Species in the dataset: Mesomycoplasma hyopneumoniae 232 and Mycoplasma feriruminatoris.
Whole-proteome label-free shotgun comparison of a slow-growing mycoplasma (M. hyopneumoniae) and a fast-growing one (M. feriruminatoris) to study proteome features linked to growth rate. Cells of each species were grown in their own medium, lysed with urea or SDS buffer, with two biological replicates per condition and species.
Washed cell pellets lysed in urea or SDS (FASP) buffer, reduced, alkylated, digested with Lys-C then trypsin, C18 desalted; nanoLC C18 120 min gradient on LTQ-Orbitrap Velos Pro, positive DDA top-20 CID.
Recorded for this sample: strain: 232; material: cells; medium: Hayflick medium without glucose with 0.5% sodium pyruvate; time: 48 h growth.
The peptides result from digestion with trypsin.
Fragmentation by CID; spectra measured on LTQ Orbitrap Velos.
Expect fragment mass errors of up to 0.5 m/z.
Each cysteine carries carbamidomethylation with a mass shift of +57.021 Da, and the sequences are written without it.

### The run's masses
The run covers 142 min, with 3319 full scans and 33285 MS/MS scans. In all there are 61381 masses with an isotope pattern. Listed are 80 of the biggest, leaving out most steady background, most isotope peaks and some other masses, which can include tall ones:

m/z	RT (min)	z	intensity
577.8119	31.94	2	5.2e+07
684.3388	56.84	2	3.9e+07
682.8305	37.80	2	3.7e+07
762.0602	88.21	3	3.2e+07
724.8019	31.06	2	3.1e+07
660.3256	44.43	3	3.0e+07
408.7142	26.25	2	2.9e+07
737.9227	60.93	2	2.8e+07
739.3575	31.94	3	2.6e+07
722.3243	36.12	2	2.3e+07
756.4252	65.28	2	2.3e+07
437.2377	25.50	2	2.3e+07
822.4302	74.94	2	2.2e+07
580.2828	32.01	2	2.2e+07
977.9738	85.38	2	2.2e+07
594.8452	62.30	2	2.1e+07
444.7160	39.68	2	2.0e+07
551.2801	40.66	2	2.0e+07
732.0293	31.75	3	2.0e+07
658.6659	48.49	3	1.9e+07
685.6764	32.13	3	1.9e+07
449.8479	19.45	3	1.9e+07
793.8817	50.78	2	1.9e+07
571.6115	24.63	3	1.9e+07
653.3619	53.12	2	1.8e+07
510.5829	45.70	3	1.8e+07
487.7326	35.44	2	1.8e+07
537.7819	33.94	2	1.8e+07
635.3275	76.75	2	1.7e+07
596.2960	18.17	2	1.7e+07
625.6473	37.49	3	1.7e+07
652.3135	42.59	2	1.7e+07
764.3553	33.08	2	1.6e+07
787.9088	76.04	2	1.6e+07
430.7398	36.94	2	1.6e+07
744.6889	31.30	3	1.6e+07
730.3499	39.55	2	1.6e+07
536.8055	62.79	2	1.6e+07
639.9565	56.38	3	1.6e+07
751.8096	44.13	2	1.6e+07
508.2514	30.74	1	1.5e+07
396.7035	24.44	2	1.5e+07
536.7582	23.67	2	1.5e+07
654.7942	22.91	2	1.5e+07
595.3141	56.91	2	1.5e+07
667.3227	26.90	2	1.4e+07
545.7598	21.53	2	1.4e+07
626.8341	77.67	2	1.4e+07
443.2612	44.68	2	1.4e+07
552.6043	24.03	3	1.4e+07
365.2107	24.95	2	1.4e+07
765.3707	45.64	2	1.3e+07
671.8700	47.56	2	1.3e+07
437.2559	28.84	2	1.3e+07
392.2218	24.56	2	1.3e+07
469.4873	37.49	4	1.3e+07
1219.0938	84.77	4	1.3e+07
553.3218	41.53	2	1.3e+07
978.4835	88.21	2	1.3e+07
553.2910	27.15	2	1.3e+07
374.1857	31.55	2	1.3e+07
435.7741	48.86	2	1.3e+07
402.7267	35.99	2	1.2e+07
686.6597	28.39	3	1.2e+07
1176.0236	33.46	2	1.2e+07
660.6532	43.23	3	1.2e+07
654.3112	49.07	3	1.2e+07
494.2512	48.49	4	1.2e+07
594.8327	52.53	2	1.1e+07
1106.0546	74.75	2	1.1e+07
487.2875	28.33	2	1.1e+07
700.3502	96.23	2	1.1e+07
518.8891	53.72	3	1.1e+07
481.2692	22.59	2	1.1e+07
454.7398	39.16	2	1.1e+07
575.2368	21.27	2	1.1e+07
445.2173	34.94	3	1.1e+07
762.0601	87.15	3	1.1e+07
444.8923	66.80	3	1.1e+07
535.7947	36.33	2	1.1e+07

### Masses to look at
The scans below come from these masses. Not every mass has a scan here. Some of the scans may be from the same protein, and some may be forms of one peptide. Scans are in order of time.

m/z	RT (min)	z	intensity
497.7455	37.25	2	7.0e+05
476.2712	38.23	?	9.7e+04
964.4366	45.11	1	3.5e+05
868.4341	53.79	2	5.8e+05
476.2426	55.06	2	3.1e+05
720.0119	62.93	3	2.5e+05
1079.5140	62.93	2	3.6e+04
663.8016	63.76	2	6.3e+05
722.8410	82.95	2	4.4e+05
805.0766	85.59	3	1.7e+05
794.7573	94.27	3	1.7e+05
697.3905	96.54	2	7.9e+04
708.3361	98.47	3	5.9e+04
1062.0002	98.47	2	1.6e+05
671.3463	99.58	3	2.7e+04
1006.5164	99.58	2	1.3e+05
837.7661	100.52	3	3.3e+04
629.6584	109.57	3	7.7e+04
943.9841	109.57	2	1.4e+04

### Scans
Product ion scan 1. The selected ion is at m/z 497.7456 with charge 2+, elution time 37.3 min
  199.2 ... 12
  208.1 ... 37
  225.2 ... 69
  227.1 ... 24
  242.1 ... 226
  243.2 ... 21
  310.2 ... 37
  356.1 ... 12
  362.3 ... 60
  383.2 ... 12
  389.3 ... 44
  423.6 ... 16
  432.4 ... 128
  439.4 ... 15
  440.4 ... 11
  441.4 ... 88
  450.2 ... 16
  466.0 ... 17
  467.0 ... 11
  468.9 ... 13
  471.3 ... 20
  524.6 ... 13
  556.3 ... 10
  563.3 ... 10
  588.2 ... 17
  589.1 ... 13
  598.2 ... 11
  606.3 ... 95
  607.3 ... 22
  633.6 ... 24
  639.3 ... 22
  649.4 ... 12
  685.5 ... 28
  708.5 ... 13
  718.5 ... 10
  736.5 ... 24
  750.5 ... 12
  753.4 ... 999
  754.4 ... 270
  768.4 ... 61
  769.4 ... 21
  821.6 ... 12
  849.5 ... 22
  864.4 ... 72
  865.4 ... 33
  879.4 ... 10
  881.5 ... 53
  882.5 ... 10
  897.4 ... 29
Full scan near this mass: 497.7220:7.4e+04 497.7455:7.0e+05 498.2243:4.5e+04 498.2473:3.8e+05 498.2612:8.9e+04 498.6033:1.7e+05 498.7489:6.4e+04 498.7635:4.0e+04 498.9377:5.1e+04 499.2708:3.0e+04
Ions assigned:
- 362.3: y4
- 606.3: y6 +ED
- 753.4: y7 +F
- 881.5: y8 +Q
- 441.4: y8++
- 242.1: b2 +IQ
- 389.3: b3 +F
- 736.5: y7-NH3
- 864.4: y8-NH3
- 432.4: y8-H2O++
- 225.2: b2-NH3
- 607.3: y6 M+1
- 754.4: y7 M+1
- 865.4: y8-NH3 M+1
- 882.5: y8 M+1
Interpretation: IQFEDSGAK - secure

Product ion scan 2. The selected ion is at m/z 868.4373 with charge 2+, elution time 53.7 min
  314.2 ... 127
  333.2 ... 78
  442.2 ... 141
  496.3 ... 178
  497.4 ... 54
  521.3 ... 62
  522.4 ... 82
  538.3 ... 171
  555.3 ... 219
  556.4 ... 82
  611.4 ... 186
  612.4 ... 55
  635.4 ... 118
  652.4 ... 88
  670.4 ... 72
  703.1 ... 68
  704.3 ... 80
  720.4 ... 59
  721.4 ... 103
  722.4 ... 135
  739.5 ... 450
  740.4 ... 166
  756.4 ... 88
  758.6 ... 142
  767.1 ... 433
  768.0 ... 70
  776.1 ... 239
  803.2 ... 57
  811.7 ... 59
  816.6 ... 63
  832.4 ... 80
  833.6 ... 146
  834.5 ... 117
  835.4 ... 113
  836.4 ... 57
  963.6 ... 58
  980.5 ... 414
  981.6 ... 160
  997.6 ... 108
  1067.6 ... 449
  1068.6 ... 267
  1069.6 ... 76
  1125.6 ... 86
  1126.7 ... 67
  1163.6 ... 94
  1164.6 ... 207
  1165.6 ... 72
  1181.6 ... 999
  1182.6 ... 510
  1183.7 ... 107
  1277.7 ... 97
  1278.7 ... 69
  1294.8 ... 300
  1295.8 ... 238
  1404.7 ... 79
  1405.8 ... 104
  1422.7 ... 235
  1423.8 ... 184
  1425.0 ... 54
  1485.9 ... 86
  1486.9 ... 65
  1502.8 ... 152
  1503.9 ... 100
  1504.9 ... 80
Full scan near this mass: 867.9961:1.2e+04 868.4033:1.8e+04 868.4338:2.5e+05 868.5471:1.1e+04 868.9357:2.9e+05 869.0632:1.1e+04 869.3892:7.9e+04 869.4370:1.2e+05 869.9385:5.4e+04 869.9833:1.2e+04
Ions assigned:
- 333.2: y3 +VSK
- 496.3: y4 +Y
- 611.4: y5 +D
- 739.5: y6 +Q
- 980.5: y8 +LQ
- 1067.6: y9 +S
- 1181.6: y10 +N
- 1294.8: y11 +I
- 1422.7: y12 +Q
- 776.1: y13++ +Q
- 811.7: y14++ +A
- 314.2: b3 +NAQ
- 442.2: b4 +Q
- 555.3: b5 +I
- 756.4: b7 +NS
- 997.6: b9 +LQ
- 1125.6: b10 +Q
- 1502.8: b13 +DYV
- 721.4: y6-H2O
- 722.4: y6-NH3
- 963.6: y8-NH3
- 1163.6: y10-H2O
- 1164.6: y10-NH3
- 1277.7: y11-NH3
- 1404.7: y12-H2O
- 767.1: y13-H2O++
- 538.3: b5-NH3
- 652.4: b6-NH3
- 497.4: y4 M+1
- 556.4: b5 M+1
- 612.4: y5 M+1
- 740.4: y6 M+1
- 981.6: y8 M+1
- 1068.6: y9 M+1
- 1126.7: b10 M+1
- 1165.6: y10-NH3 M+1
- 1182.6: y10 M+1
- 1278.7: y11-NH3 M+1
- 1295.8: y11 M+1
- 1423.8: y12 M+1
- 1503.9: b13 M+1
Interpretation: NAQQINSLQQDYVSK - secure

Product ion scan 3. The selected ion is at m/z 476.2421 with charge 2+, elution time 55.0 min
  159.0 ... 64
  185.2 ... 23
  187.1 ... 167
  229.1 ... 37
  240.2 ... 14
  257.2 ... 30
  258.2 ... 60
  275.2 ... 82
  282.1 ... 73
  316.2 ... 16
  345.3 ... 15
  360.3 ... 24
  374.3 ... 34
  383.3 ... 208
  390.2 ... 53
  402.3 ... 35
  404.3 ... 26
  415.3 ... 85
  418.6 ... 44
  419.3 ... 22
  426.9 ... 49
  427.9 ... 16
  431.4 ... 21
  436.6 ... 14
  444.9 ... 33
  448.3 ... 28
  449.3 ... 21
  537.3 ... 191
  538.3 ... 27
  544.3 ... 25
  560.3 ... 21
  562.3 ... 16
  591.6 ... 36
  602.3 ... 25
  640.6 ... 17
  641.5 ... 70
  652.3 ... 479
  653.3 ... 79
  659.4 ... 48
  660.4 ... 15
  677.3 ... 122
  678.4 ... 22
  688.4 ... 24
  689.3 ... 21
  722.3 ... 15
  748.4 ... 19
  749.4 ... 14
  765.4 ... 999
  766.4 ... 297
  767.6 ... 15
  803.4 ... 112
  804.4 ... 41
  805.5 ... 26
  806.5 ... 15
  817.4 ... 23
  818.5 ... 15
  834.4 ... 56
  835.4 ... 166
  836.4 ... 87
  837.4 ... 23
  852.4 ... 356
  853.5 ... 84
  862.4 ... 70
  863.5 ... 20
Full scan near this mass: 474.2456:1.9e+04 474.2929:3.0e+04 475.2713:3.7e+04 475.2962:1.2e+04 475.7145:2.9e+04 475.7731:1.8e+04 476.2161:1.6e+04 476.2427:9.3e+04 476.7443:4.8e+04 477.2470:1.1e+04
Ions assigned:
- 275.2: y2 +QK
- 390.2: y3 +D
- 537.3: y4 +F
- 652.3: y5 +D
- 765.4: y6 +L
- 383.3: y6++
- 852.4: y7 +S
- 426.9: y7++
- 187.1: b2 +VS
- 415.3: b4 +LD
- 562.3: b5 +F
- 677.3: b6 +D
- 257.2: y2-H2O
- 258.2: y2-NH3
- 834.4: y7-H2O
- 835.4: y7-NH3
- 282.1: b3-H2O
- 544.3: b5-H2O
- 659.4: b6-H2O
- 159.0: a2
- 538.3: y4 M+1
- 653.3: y5 M+1
- 660.4: b6-H2O M+1
- 678.4: b6 M+1
- 766.4: y6 M+1
- 836.4: y7-NH3 M+1
- 853.5: y7 M+1
Interpretation: VSLDFDQK - secure

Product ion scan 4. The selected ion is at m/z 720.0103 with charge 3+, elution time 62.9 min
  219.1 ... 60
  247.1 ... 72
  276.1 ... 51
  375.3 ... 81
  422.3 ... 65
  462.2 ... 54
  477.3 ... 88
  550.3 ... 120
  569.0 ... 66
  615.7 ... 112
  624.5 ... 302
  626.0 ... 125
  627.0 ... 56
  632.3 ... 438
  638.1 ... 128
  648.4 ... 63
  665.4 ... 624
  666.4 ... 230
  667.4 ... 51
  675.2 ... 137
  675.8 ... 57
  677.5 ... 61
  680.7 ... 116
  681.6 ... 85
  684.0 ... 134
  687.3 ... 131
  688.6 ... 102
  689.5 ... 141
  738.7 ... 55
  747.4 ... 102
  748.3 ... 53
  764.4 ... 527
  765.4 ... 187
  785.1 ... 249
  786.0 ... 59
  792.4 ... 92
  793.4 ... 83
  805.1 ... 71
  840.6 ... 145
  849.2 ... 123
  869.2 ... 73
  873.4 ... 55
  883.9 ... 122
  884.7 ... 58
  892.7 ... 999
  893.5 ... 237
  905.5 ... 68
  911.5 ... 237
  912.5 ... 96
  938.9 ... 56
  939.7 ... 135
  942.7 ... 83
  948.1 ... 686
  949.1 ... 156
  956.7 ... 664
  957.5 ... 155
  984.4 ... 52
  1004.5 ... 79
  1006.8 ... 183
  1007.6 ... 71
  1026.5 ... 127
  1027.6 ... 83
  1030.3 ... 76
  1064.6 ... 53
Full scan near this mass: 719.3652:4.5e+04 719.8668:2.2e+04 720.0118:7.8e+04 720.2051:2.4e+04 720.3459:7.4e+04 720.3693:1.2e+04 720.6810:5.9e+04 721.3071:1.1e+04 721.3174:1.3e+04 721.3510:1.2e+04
Ions assigned:
- 422.3: y3 +FQK
- 550.3: y4 +Q
- 665.4: y5 +D
- 764.4: y6 +V
- 911.5: y7 +F
- 1026.5: y8 +D
- 785.1: y13++
- 849.2: y14++ +Q
- 892.7: y15++ +S
- 956.7: y16++ +Q
- 638.1: y16+++
- 1030.3: y17++ +F
- 247.1: b2 +VF
- 375.3: b3 +Q
- 462.2: b4 +S
- 1004.5: b9
- 624.5: b11++ +QD
- 805.1: b14++ +FVD
- 869.2: b15++ +Q
- 942.7: b16++ +F
- 1006.8: b17++ +Q
- 648.4: y5-NH3
- 569.0: y9-H2O++
- 219.1: a2
- 687.3: b6-NH3 or y17+++
- 747.4: b13++ or y6-NH3
- 666.4: y5 M+1
- 765.4: y6 M+1
- 912.5: y7 M+1
- 1027.6: y8 M+1
Interpretation: VFQSQNKGDQDFVDQFQK - secure

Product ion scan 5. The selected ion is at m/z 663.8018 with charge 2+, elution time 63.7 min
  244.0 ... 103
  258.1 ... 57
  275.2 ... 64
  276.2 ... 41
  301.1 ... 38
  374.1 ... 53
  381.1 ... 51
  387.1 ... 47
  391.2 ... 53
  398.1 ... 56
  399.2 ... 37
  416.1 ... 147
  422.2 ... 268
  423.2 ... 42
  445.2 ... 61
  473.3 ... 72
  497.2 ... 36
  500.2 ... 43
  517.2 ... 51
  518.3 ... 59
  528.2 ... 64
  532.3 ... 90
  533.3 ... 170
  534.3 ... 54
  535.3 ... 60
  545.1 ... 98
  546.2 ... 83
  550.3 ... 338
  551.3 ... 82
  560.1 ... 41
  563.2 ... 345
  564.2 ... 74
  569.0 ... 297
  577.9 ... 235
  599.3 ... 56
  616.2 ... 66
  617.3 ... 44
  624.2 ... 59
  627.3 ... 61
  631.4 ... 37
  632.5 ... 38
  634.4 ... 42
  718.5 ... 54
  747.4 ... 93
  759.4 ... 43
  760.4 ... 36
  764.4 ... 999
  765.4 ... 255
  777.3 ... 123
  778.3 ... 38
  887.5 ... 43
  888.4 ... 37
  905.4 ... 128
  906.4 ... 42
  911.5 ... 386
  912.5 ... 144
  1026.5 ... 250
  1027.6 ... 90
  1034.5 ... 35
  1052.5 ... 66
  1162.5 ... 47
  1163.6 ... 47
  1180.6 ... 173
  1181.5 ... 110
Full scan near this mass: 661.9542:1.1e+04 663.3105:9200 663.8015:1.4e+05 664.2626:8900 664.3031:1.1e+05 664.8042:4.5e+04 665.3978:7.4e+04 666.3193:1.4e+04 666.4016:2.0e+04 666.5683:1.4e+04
Relative to scan 4, the neutral mass is about 831.42 Da lighter. The peaks in common include that scan's y3, y4, y6, y7 and y8.
Ions assigned:
- 275.2: y2 +QK
- 422.2: y3 +F
- 550.3: y4 +Q
- 764.4: y6 +VD
- 911.5: y7 +F
- 1026.5: y8 +D
- 577.9: y9++ +Q
- 301.1: b3 +GDQ
- 416.1: b4 +D
- 563.2: b5 +F
- 777.3: b7 +VD
- 905.4: b8 +Q
- 1052.5: b9 +F
- 1180.6: b10 +Q
- 258.1: y2-NH3
- 532.3: y4-H2O
- 533.3: y4-NH3
- 747.4: y6-NH3
- 569.0: y9-H2O++
- 398.1: b4-H2O
- 545.1: b5-H2O
- 759.4: b7-H2O
- 887.5: b8-H2O
- 1034.5: b9-H2O
- 1162.5: b10-H2O
- 1163.6: b10-NH3
- 423.2: y3 M+1
- 534.3: y4-NH3 M+1
- 551.3: y4 M+1
- 564.2: b5 M+1
- 765.4: y6 M+1
- 778.3: b7 M+1
- 906.4: b8 M+1
- 912.5: y7 M+1
- 1027.6: y8 M+1
- 1181.5: b10 M+1
Interpretation: GDQDFVDQFQK - secure

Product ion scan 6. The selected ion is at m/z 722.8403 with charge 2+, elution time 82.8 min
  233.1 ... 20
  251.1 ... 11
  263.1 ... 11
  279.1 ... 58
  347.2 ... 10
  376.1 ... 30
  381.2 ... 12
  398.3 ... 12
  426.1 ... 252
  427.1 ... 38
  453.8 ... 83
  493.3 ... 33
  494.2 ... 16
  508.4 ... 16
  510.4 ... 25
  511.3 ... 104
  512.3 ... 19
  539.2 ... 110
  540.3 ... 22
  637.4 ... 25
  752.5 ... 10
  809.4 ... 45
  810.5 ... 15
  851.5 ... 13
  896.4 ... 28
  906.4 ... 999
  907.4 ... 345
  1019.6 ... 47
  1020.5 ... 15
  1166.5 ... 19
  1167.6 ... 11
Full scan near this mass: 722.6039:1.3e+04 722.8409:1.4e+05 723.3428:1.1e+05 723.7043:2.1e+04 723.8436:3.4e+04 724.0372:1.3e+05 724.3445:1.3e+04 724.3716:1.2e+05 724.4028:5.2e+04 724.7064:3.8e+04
Ions assigned:
- 508.4: y4
- 637.4: y5 +E
- 809.4: y7 +GD
- 906.4: y8 +P
- 453.8: y8++
- 1019.6: y9 +L
- 510.4: y9++
- 279.1: b2 +YD
- 426.1: b3 +F
- 539.2: b4 +L
- 251.1: a2
- 511.3: a4
- 427.1: b3 M+1
- 540.3: b4 M+1
- 810.5: y7 M+1
- 907.4: y8 M+1
- 1020.5: y9 M+1
Interpretation: YDFLPGDEYGLR - secure

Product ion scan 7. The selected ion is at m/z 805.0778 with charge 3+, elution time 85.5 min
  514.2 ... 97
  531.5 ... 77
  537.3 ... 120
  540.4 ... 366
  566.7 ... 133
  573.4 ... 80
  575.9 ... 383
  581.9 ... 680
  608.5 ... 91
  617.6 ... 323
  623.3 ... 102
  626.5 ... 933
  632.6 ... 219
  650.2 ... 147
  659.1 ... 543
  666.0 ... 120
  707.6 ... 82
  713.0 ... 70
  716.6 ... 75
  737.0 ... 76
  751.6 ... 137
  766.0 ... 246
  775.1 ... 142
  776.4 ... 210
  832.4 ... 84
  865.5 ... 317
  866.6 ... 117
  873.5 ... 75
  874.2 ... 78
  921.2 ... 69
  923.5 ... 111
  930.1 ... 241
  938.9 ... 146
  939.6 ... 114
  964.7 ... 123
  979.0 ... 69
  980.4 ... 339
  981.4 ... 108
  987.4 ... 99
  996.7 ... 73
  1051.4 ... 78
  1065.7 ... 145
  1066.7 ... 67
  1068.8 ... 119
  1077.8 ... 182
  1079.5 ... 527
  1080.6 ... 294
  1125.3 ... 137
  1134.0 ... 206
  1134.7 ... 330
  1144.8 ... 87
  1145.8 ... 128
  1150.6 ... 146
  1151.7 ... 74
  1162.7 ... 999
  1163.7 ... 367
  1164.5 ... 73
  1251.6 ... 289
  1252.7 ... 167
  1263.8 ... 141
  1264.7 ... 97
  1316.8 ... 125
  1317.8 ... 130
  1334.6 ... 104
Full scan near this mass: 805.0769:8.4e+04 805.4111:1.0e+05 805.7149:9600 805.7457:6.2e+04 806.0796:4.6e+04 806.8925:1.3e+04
Ions assigned:
- 537.3: y4
- 751.6: y6 +TL
- 865.5: y7 +N
- 964.7: y8 +V
- 1065.7: y9 +T
- 1162.7: y10 +P
- 581.9: y10++
- 1263.8: y11 +T
- 632.6: y11++
- 514.2: b4
- 776.4: b6 +FD
- 923.5: b7 +F
- 980.4: b8 +G
- 1079.5: b9 +V
- 540.4: b9++
- 1150.6: b10 +A
- 575.9: b10++
- 1251.6: b11 +T
- 626.5: b11++
- 775.1: b14++ +PTV
- 938.9: b17++ +NTL
- 1077.8: b19++ +NY
- 1134.0: b20++ +I
- 659.1: y12-H2O++
- 737.0: y14-H2O++
- 617.6: b11-H2O++
- 666.0: b12-H2O++
- 716.6: b13-H2O++
- 766.0: b14-H2O++
- 873.5: b16-H2O++
- 930.1: b17-H2O++
- 1125.3: b20-H2O++
- 866.6: y7 M+1
- 981.4: b8 M+1
- 1066.7: y9 M+1
- 1080.6: b9 M+1
- 1151.7: b10 M+1
- 1163.7: y10 M+1
- 1252.7: b11 M+1
- 1264.7: y11 M+1
Interpretation: NRQDFDFGVATPTVNTLNYIK - secure

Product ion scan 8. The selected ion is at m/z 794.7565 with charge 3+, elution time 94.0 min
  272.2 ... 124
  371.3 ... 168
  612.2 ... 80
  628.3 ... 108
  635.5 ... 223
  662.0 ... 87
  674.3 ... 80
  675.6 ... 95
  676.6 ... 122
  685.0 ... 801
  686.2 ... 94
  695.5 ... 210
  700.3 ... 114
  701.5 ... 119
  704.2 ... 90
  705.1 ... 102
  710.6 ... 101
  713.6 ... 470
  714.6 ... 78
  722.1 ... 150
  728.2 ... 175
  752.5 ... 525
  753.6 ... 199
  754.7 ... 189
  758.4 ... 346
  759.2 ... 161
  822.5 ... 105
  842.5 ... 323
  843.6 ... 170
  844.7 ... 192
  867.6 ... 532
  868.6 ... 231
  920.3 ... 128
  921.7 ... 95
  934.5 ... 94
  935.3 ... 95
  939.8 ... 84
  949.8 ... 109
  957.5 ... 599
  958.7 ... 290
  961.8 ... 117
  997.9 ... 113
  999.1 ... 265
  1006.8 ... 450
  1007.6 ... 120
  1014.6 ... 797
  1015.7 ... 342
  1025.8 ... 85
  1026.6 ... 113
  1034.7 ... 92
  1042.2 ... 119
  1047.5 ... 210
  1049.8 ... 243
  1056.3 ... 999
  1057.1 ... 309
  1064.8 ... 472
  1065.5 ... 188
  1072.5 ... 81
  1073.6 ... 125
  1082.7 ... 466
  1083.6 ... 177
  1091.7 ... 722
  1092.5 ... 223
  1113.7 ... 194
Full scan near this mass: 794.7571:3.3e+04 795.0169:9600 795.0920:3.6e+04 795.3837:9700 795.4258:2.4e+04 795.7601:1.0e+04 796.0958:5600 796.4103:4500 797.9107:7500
Ions assigned:
- 272.2: y2 +PR
- 695.5: y6
- 752.5: y7 +G
- 867.6: y8 +D
- 1014.6: y9 +F
- 1113.7: y10 +V
- 713.6: y13++ +PSQ
- 842.5: b7
- 957.5: b8 +D
- 635.5: b11++ +PSQ
- 685.0: b12++ +V
- 758.4: b13++ +F
- 844.7: b15++ +DG
- 1056.3: b19++
- 612.2: y11-H2O++
- 701.5: a6
- 1026.6: a9
- 371.3: y3 or b3
- 1006.8: y18++ or b18++
- 753.6: y7 M+1
- 843.6: b7 M+1
- 868.6: y8 M+1
- 958.7: b8 M+1
- 1015.7: y9 M+1
Interpretation: LTRNPFLDPSQVFDGPNLVPR - secure

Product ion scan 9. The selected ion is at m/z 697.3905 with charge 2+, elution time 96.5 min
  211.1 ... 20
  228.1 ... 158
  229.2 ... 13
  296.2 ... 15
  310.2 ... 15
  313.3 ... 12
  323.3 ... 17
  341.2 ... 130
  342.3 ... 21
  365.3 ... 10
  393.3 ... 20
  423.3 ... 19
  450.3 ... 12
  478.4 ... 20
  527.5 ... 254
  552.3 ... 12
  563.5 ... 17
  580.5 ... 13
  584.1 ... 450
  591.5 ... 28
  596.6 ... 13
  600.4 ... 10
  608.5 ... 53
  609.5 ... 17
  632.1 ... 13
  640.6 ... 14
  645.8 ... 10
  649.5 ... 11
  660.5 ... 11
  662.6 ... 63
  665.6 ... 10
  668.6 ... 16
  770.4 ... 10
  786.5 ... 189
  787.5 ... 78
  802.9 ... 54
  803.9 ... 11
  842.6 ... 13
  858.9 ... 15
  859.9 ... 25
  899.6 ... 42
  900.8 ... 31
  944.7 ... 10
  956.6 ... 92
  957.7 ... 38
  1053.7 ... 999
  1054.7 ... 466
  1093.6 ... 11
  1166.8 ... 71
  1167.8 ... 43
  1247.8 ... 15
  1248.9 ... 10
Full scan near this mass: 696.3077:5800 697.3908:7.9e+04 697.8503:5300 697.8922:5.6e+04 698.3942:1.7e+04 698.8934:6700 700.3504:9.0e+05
Ions assigned:
- 786.5: y6
- 899.6: y7 +I
- 956.6: y8 +G
- 1053.7: y9 +P
- 527.5: y9++
- 1166.8: y10 +L
- 584.1: y10++
- 228.1: b2 +LN
- 341.2: b3 +L
- 608.5: b6 +PGI
- 211.1: b2-NH3
- 591.5: b6-NH3
- 609.5: b6 M+1
- 787.5: y6 M+1
- 900.8: y7 M+1
- 957.7: y8 M+1
- 1054.7: y9 M+1
- 1167.8: y10 M+1
Interpretation: LNLPGISFELYK - secure

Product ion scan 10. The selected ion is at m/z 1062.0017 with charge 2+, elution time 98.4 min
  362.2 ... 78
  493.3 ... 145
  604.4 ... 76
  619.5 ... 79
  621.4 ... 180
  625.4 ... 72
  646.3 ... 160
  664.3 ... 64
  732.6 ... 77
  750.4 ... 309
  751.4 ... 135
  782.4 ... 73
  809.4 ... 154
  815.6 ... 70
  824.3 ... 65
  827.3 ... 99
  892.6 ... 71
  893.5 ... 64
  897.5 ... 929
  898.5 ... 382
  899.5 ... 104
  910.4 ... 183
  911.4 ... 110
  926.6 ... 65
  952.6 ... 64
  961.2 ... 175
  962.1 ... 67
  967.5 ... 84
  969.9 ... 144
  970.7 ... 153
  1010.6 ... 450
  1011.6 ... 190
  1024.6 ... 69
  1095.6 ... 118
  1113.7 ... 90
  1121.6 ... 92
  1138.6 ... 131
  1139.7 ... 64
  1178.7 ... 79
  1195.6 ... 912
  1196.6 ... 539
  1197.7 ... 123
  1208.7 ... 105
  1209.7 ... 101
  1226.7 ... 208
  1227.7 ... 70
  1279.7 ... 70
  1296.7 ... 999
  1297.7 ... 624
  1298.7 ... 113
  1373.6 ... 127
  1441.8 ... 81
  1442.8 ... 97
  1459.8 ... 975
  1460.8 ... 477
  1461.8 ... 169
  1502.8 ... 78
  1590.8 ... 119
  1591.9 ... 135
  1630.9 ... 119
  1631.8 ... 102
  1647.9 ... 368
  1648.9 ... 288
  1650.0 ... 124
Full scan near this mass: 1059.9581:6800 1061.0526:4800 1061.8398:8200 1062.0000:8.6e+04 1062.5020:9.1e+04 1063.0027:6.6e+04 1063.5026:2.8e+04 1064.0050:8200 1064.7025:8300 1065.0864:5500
Ions assigned:
- 362.2: y3 +TNK
- 493.3: y4 +M
- 621.4: y5 +Q
- 750.4: y6 +E
- 897.5: y7 +F
- 1010.6: y8 +I
- 1138.6: y9 +Q
- 1195.6: y10 +G
- 1296.7: y11 +T
- 1459.8: y12 +Y
- 1590.8: y13 +M
- 1647.9: y14 +G
- 926.6: y16++ +GF
- 969.9: y17++ +S
- 664.3: b7
- 827.3: b8 +Y
- 1113.7: b11 +TGQ
- 1226.7: b12 +I
- 1502.8: b14 +FE
- 1630.9: b15 +Q
- 604.4: y5-NH3
- 1121.6: y9-NH3
- 1178.7: y10-NH3
- 1279.7: y11-NH3
- 1441.8: y12-H2O
- 1442.8: y12-NH3
- 815.6: y14-H2O++
- 961.2: y17-H2O++
- 646.3: b7-H2O
- 809.4: b8-H2O
- 910.4: b9-H2O
- 967.5: b10-H2O
- 1095.6: b11-H2O
- 1208.7: b12-H2O
- 751.4: y6 M+1
- 898.5: y7 M+1
- 911.4: b9-H2O M+1
- 1011.6: y8 M+1
- 1139.7: y9 M+1
- 1196.6: y10 M+1
- 1227.7: b12 M+1
- 1297.7: y11 M+1
- 1460.8: y12 M+1
- 1591.9: y13 M+1
- 1631.8: b15 M+1
- 1648.9: y14 M+1
Interpretation: LASGFGMYTGQIFEQMTNK - secure

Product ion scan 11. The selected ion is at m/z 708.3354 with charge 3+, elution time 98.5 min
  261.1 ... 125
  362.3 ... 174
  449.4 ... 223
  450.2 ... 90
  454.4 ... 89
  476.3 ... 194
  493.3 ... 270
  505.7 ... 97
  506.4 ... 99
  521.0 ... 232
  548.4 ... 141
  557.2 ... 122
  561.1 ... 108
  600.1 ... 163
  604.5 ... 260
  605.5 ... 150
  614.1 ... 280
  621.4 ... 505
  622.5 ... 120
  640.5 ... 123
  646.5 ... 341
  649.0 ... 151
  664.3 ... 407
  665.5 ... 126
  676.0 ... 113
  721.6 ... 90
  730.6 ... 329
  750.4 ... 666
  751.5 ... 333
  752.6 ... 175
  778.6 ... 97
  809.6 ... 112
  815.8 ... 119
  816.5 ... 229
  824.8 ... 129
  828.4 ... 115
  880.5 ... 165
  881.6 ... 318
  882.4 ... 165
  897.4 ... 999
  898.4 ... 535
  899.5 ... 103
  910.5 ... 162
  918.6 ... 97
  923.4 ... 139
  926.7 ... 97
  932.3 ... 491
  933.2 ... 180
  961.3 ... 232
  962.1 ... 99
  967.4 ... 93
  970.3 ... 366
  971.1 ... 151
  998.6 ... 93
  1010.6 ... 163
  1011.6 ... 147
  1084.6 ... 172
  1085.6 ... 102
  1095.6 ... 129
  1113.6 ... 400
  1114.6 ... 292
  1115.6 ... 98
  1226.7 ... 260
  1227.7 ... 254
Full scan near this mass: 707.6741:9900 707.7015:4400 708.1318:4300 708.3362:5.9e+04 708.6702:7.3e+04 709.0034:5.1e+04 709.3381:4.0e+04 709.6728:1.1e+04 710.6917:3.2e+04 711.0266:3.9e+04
The same neutral mass as scan 10, at another charge and at about the same time. Recurring here: that scan's y3, y4, y5, y6, y7, y8, y16++ and y17++.
Ions assigned:
- 261.1: y2 +NK
- 362.3: y3 +T
- 493.3: y4 +M
- 621.4: y5 +Q
- 750.4: y6 +E
- 897.4: y7 +F
- 449.4: y7++
- 1010.6: y8 +I
- 649.0: y11++ +TGQ
- 730.6: y12++ +Y
- 926.7: y16++
- 970.3: y17++ +S
- 476.3: b5
- 664.3: b7 +GM
- 1113.6: b11
- 1226.7: b12 +I
- 614.1: b12++
- 881.6: b16++
- 932.3: b17++ +T
- 910.5: b9-H2O
- 1095.6: b11-H2O
- 548.4: b11-H2O++
- 622.5: y5 M+1
- 665.5: b7 M+1
- 751.5: y6 M+1
- 898.4: y7 M+1
- 1114.6: b11 M+1
- 1227.7: b12 M+1
Interpretation: LASGFGMYTGQIFEQMTNK - secure

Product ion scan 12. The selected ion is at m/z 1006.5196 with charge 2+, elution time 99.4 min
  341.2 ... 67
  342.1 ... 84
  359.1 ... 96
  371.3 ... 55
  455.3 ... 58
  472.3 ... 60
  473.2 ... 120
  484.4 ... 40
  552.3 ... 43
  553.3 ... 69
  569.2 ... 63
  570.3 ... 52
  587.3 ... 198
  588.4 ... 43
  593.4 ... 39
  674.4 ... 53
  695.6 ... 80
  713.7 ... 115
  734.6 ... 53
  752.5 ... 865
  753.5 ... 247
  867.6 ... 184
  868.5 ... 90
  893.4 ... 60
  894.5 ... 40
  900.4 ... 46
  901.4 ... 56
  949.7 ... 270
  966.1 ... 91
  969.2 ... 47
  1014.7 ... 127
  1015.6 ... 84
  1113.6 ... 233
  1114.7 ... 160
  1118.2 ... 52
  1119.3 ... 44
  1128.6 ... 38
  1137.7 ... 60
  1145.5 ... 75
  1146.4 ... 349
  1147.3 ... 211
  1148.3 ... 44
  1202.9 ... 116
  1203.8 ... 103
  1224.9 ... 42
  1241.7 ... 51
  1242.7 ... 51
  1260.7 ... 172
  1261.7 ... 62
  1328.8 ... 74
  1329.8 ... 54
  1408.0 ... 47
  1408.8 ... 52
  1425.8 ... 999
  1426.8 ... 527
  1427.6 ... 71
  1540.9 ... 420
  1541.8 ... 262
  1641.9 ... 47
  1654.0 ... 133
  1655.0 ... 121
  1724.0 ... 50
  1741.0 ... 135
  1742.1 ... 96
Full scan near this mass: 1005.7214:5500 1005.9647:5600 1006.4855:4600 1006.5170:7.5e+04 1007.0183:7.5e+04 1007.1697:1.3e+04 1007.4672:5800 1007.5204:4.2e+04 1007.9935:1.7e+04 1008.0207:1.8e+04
Relative to scan 8, this peptide measures about 370.22 Da lighter. Recurring here: scan 8's y6, y7, y8, y9, y10 and y13++. Moved by the same mass: scan 8's b7 to 472.3 (b4 here), b8 to 587.3 (b5 here).
Ions assigned:
- 371.3: y3 +VPR
- 484.4: y4 +L
- 695.6: y6 +PN
- 752.5: y7 +G
- 867.6: y8 +D
- 1014.7: y9 +F
- 1113.6: y10 +V
- 1241.7: y11 +Q
- 1328.8: y12 +S
- 1425.8: y13 +P
- 713.7: y13++
- 1540.9: y14 +D
- 1654.0: y15 +L
- 949.7: y17++ +PF
- 359.1: b3 +NPF
- 472.3: b4 +L
- 587.3: b5 +D
- 1145.5: b10
- 1260.7: b11 +D
- 1641.9: b15
- 1741.0: b16 +V
- 734.6: y7-H2O
- 1408.8: y13-NH3
- 341.2: b3-H2O
- 342.1: b3-NH3
- 455.3: b4-NH3
- 569.2: b5-H2O
- 1128.6: b10-NH3
- 1242.7: b11-H2O
- 1724.0: b16-NH3
- 588.4: b5 M+1
- 868.5: y8 M+1
- 1015.6: y9 M+1
- 1114.7: y10 M+1
- 1261.7: b11 M+1
- 1329.8: y12 M+1
- 1426.8: y13 M+1
- 1541.8: y14 M+1
- 1655.0: y15 M+1
- 1742.1: b16 M+1
Interpretation: NPFLDPSQVFDGPNLVPR - secure

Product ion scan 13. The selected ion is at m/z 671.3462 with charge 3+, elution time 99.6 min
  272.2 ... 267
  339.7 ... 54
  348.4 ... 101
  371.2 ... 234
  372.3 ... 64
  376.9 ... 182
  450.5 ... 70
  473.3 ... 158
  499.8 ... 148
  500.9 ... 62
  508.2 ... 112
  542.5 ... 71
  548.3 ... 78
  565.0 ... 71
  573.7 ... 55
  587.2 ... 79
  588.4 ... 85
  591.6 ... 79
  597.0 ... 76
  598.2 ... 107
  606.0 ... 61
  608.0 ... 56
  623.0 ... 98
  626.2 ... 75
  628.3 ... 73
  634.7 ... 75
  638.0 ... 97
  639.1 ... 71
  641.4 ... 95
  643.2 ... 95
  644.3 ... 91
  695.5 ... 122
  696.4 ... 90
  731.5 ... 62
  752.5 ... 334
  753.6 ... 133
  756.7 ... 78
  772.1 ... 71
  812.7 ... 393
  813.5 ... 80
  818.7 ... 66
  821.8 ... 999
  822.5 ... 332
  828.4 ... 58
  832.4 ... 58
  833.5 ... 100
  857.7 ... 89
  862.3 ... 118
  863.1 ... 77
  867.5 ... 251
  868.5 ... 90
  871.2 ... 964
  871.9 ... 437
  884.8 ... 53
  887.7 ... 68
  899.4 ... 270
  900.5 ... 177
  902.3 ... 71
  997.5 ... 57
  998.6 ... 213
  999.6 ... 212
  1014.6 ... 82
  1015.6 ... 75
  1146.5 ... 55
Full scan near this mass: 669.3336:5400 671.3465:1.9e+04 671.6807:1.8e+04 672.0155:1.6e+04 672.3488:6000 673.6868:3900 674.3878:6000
The same neutral mass as scan 12, in a different charge state and at about the same time. Recurring here: that scan's b5, y3, y6, y7, y8 and y9.
Ions assigned:
- 272.2: y2 +PR
- 371.2: y3 +V
- 598.2: y5 +NL
- 695.5: y6 +P
- 348.4: y6++
- 752.5: y7 +G
- 376.9: y7++
- 867.5: y8 +D
- 1014.6: y9 +F
- 508.2: y9++
- 587.2: b5
- 899.4: b8 +PSQ
- 998.6: b9 +V
- 499.8: b9++
- 821.8: b15++
- 871.2: b16++ +V
- 812.7: b15-H2O++
- 372.3: y3 M+1
- 753.6: y7 M+1
- 868.5: y8 M+1
- 900.5: b8 M+1
Interpretation: NPFLDPSQVFDGPNLVPR - secure

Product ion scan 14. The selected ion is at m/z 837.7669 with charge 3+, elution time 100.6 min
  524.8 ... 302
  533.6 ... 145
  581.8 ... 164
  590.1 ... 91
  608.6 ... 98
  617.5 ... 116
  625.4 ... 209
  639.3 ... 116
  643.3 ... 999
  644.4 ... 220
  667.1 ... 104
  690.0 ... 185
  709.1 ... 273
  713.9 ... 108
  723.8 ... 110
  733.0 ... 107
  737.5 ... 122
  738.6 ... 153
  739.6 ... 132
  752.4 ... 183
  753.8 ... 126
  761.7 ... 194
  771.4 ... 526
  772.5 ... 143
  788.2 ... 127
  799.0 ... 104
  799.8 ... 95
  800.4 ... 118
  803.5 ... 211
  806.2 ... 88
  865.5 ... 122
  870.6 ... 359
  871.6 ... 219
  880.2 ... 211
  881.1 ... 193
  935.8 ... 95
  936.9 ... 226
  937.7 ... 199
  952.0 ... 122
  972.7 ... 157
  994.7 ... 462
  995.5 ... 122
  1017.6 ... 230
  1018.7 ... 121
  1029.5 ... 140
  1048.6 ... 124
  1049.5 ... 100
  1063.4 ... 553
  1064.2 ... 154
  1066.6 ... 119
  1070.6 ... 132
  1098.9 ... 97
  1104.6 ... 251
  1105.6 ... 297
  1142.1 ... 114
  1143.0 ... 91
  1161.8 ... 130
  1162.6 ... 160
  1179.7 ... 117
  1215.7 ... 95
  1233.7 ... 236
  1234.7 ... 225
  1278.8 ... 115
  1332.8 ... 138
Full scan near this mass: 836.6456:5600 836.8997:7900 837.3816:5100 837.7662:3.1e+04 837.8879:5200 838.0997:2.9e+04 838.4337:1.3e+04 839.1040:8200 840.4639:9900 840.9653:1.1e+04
Ions assigned:
- 643.3: y7
- 771.4: y8 +K
- 870.6: y9 +V
- 1017.6: y10 +F
- 1233.7: y12 +ES
- 617.5: y12++
- 1332.8: y13 +V
- 667.1: y13++
- 994.7: y19++
- 1063.4: y20++ +H
- 1142.1: y22++ +SA
- 639.3: b6
- 752.4: b7 +I
- 865.5: b8 +L
- 1278.8: b12
- 1048.6: b10-H2O
- 1162.6: b11-NH3
- 1104.6: y11 or b21++
- 644.4: y7 M+1
- 772.5: y8 M+1
- 871.6: y9 M+1
- 1018.7: y10 M+1
- 1234.7: y12 M+1
Interpretation: NNSAHDILNSLVESFVKPGPSASK - secure

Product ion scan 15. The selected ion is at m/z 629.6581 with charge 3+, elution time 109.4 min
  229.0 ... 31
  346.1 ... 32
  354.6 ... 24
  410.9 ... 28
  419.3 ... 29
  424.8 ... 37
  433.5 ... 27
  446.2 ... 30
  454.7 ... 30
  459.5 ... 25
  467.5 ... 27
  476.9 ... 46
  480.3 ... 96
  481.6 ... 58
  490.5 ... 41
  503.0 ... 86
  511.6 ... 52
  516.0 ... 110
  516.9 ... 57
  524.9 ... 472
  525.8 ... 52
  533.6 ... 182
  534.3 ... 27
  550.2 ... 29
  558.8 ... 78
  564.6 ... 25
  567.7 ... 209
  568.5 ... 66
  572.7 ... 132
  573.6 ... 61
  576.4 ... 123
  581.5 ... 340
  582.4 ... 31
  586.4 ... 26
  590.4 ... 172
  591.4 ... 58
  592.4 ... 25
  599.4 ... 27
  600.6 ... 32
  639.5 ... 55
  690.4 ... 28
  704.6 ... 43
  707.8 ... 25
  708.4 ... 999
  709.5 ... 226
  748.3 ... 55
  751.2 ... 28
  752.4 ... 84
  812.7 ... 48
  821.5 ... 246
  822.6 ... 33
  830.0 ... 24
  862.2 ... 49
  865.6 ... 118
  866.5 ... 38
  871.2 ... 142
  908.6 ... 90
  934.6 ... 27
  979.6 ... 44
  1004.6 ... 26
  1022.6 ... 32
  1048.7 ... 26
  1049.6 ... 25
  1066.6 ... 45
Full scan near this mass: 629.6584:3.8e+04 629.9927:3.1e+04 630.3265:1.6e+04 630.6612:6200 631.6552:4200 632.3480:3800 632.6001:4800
Compared with scan 14, this peptide measures about 624.33 Da lighter. The peaks in common include that scan's b7 and b8. Moved by the same mass, divided by the ion's charge: that scan's y13 to 708.4 (y6 here), y20++ to 751.2 (y13++ here), y22++ to 830.0 (y15++ here).
Ions assigned:
- 480.3: y4
- 708.4: y6 +VE
- 908.6: y8 +SL
- 1022.6: y9 +N
- 751.2: y13++
- 830.0: y15++ +SA
- 752.4: b7
- 865.6: b8 +L
- 433.5: b8++
- 979.6: b9 +N
- 490.5: b9++
- 1066.6: b10 +S
- 533.6: b10++
- 590.4: b11++ +L
- 704.6: b13++ +VE
- 871.2: b16++ +SFV
- 690.4: y6-H2O
- 503.0: y9-H2O++
- 581.5: b11-H2O++
- 524.9: y14+++ or b10-H2O++
- 821.5: y7 or b15++
- 709.5: y6 M+1
- 866.5: b8 M+1
Interpretation: NNSAHDILNSLVESFVK - secure

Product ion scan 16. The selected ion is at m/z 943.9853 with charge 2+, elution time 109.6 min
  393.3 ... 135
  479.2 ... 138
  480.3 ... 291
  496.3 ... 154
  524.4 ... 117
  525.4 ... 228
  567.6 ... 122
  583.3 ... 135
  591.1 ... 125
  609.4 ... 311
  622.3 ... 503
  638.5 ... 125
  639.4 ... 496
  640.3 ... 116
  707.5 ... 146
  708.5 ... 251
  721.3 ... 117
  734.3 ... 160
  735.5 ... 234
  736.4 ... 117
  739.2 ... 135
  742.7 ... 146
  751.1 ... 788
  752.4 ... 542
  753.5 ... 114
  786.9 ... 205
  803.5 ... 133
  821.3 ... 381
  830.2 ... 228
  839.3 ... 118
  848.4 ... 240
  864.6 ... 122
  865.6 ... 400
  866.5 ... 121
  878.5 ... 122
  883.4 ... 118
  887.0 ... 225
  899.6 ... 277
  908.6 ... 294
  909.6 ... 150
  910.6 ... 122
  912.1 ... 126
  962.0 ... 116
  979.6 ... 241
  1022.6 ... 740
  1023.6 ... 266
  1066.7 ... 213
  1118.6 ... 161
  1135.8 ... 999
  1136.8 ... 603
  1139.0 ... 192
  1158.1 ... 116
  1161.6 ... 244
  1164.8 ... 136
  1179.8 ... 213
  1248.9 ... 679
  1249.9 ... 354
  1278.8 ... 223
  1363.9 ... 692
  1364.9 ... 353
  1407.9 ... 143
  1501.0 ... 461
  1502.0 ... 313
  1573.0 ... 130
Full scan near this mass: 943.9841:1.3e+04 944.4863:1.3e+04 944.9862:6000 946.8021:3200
The same neutral mass as scan 15, in a different charge state and at about the same time. The peaks in common include scan 15's b9, b10, y4, y6, y8, y9, y13++ and y15++.
Ions assigned:
- 393.3: y3 +FVK
- 480.3: y4 +S
- 609.4: y5 +E
- 708.5: y6 +V
- 908.6: y8 +SL
- 1022.6: y9 +N
- 1135.8: y10 +L
- 1248.9: y11 +I
- 1363.9: y12 +D
- 1501.0: y13 +H
- 751.1: y13++
- 830.2: y15++ +SA
- 887.0: y16++ +N
- 524.4: b5
- 639.4: b6 +D
- 752.4: b7 +I
- 865.6: b8 +L
- 979.6: b9 +N
- 1066.7: b10 +S
- 1179.8: b11 +L
- 1278.8: b12 +V
- 1407.9: b13 +E
- 803.5: y7-H2O
- 622.3: b6-NH3
- 734.3: b7-H2O
- 735.5: b7-NH3
- 848.4: b8-NH3
- 1161.6: b11-H2O
- 496.3: a5
- 640.3: b6 M+1
- 736.4: b7-NH3 M+1
- 753.5: b7 M+1
- 866.5: b8 M+1
- 909.6: y8 M+1
- 1023.6: y9 M+1
- 1136.8: y10 M+1
- 1249.9: y11 M+1
- 1364.9: y12 M+1
- 1502.0: y13 M+1
Interpretation: NNSAHDILNSLVESFVK - secure

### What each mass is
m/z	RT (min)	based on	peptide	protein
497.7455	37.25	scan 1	IQFEDSGAK	mhp164
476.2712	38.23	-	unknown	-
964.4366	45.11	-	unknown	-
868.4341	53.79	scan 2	NAQQINSLQQDYVSK	mhp164
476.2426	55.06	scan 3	VSLDFDQK	mhp164
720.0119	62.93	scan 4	VFQSQNKGDQDFVDQFQK	mhp164
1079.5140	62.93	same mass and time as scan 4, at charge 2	VFQSQNKGDQDFVDQFQK	mhp164
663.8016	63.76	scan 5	GDQDFVDQFQK	mhp164
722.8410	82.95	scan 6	YDFLPGDEYGLR	mhp164
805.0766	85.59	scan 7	NRQDFDFGVATPTVNTLNYIK	mhp164
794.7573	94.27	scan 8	LTRNPFLDPSQVFDGPNLVPR	mhp164
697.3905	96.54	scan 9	LNLPGISFELYK	mhp164
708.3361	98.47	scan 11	LASGFGMYTGQIFEQMTNK	mhp164
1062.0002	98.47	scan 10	LASGFGMYTGQIFEQMTNK	mhp164
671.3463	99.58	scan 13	NPFLDPSQVFDGPNLVPR	mhp164
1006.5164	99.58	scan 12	NPFLDPSQVFDGPNLVPR	mhp164
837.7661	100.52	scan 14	NNSAHDILNSLVESFVKPGPSASK	mhp164
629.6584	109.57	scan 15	NNSAHDILNSLVESFVK	mhp164
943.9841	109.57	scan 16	NNSAHDILNSLVESFVK	mhp164

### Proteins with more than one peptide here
- Scans 1, 2, 3, 4, 5, 6, 7, 8, 9, 10, 11, 12, 13, 14, 15 and 16: 13 peptides of Solute-binding protein family 5 domain-containing protein (mhp164, Q601N8, Mesomycoplasma hyopneumoniae). These scans cover residues 31-75, 81-92, 201-215, 238-282 and 318-359 of its 892 residues.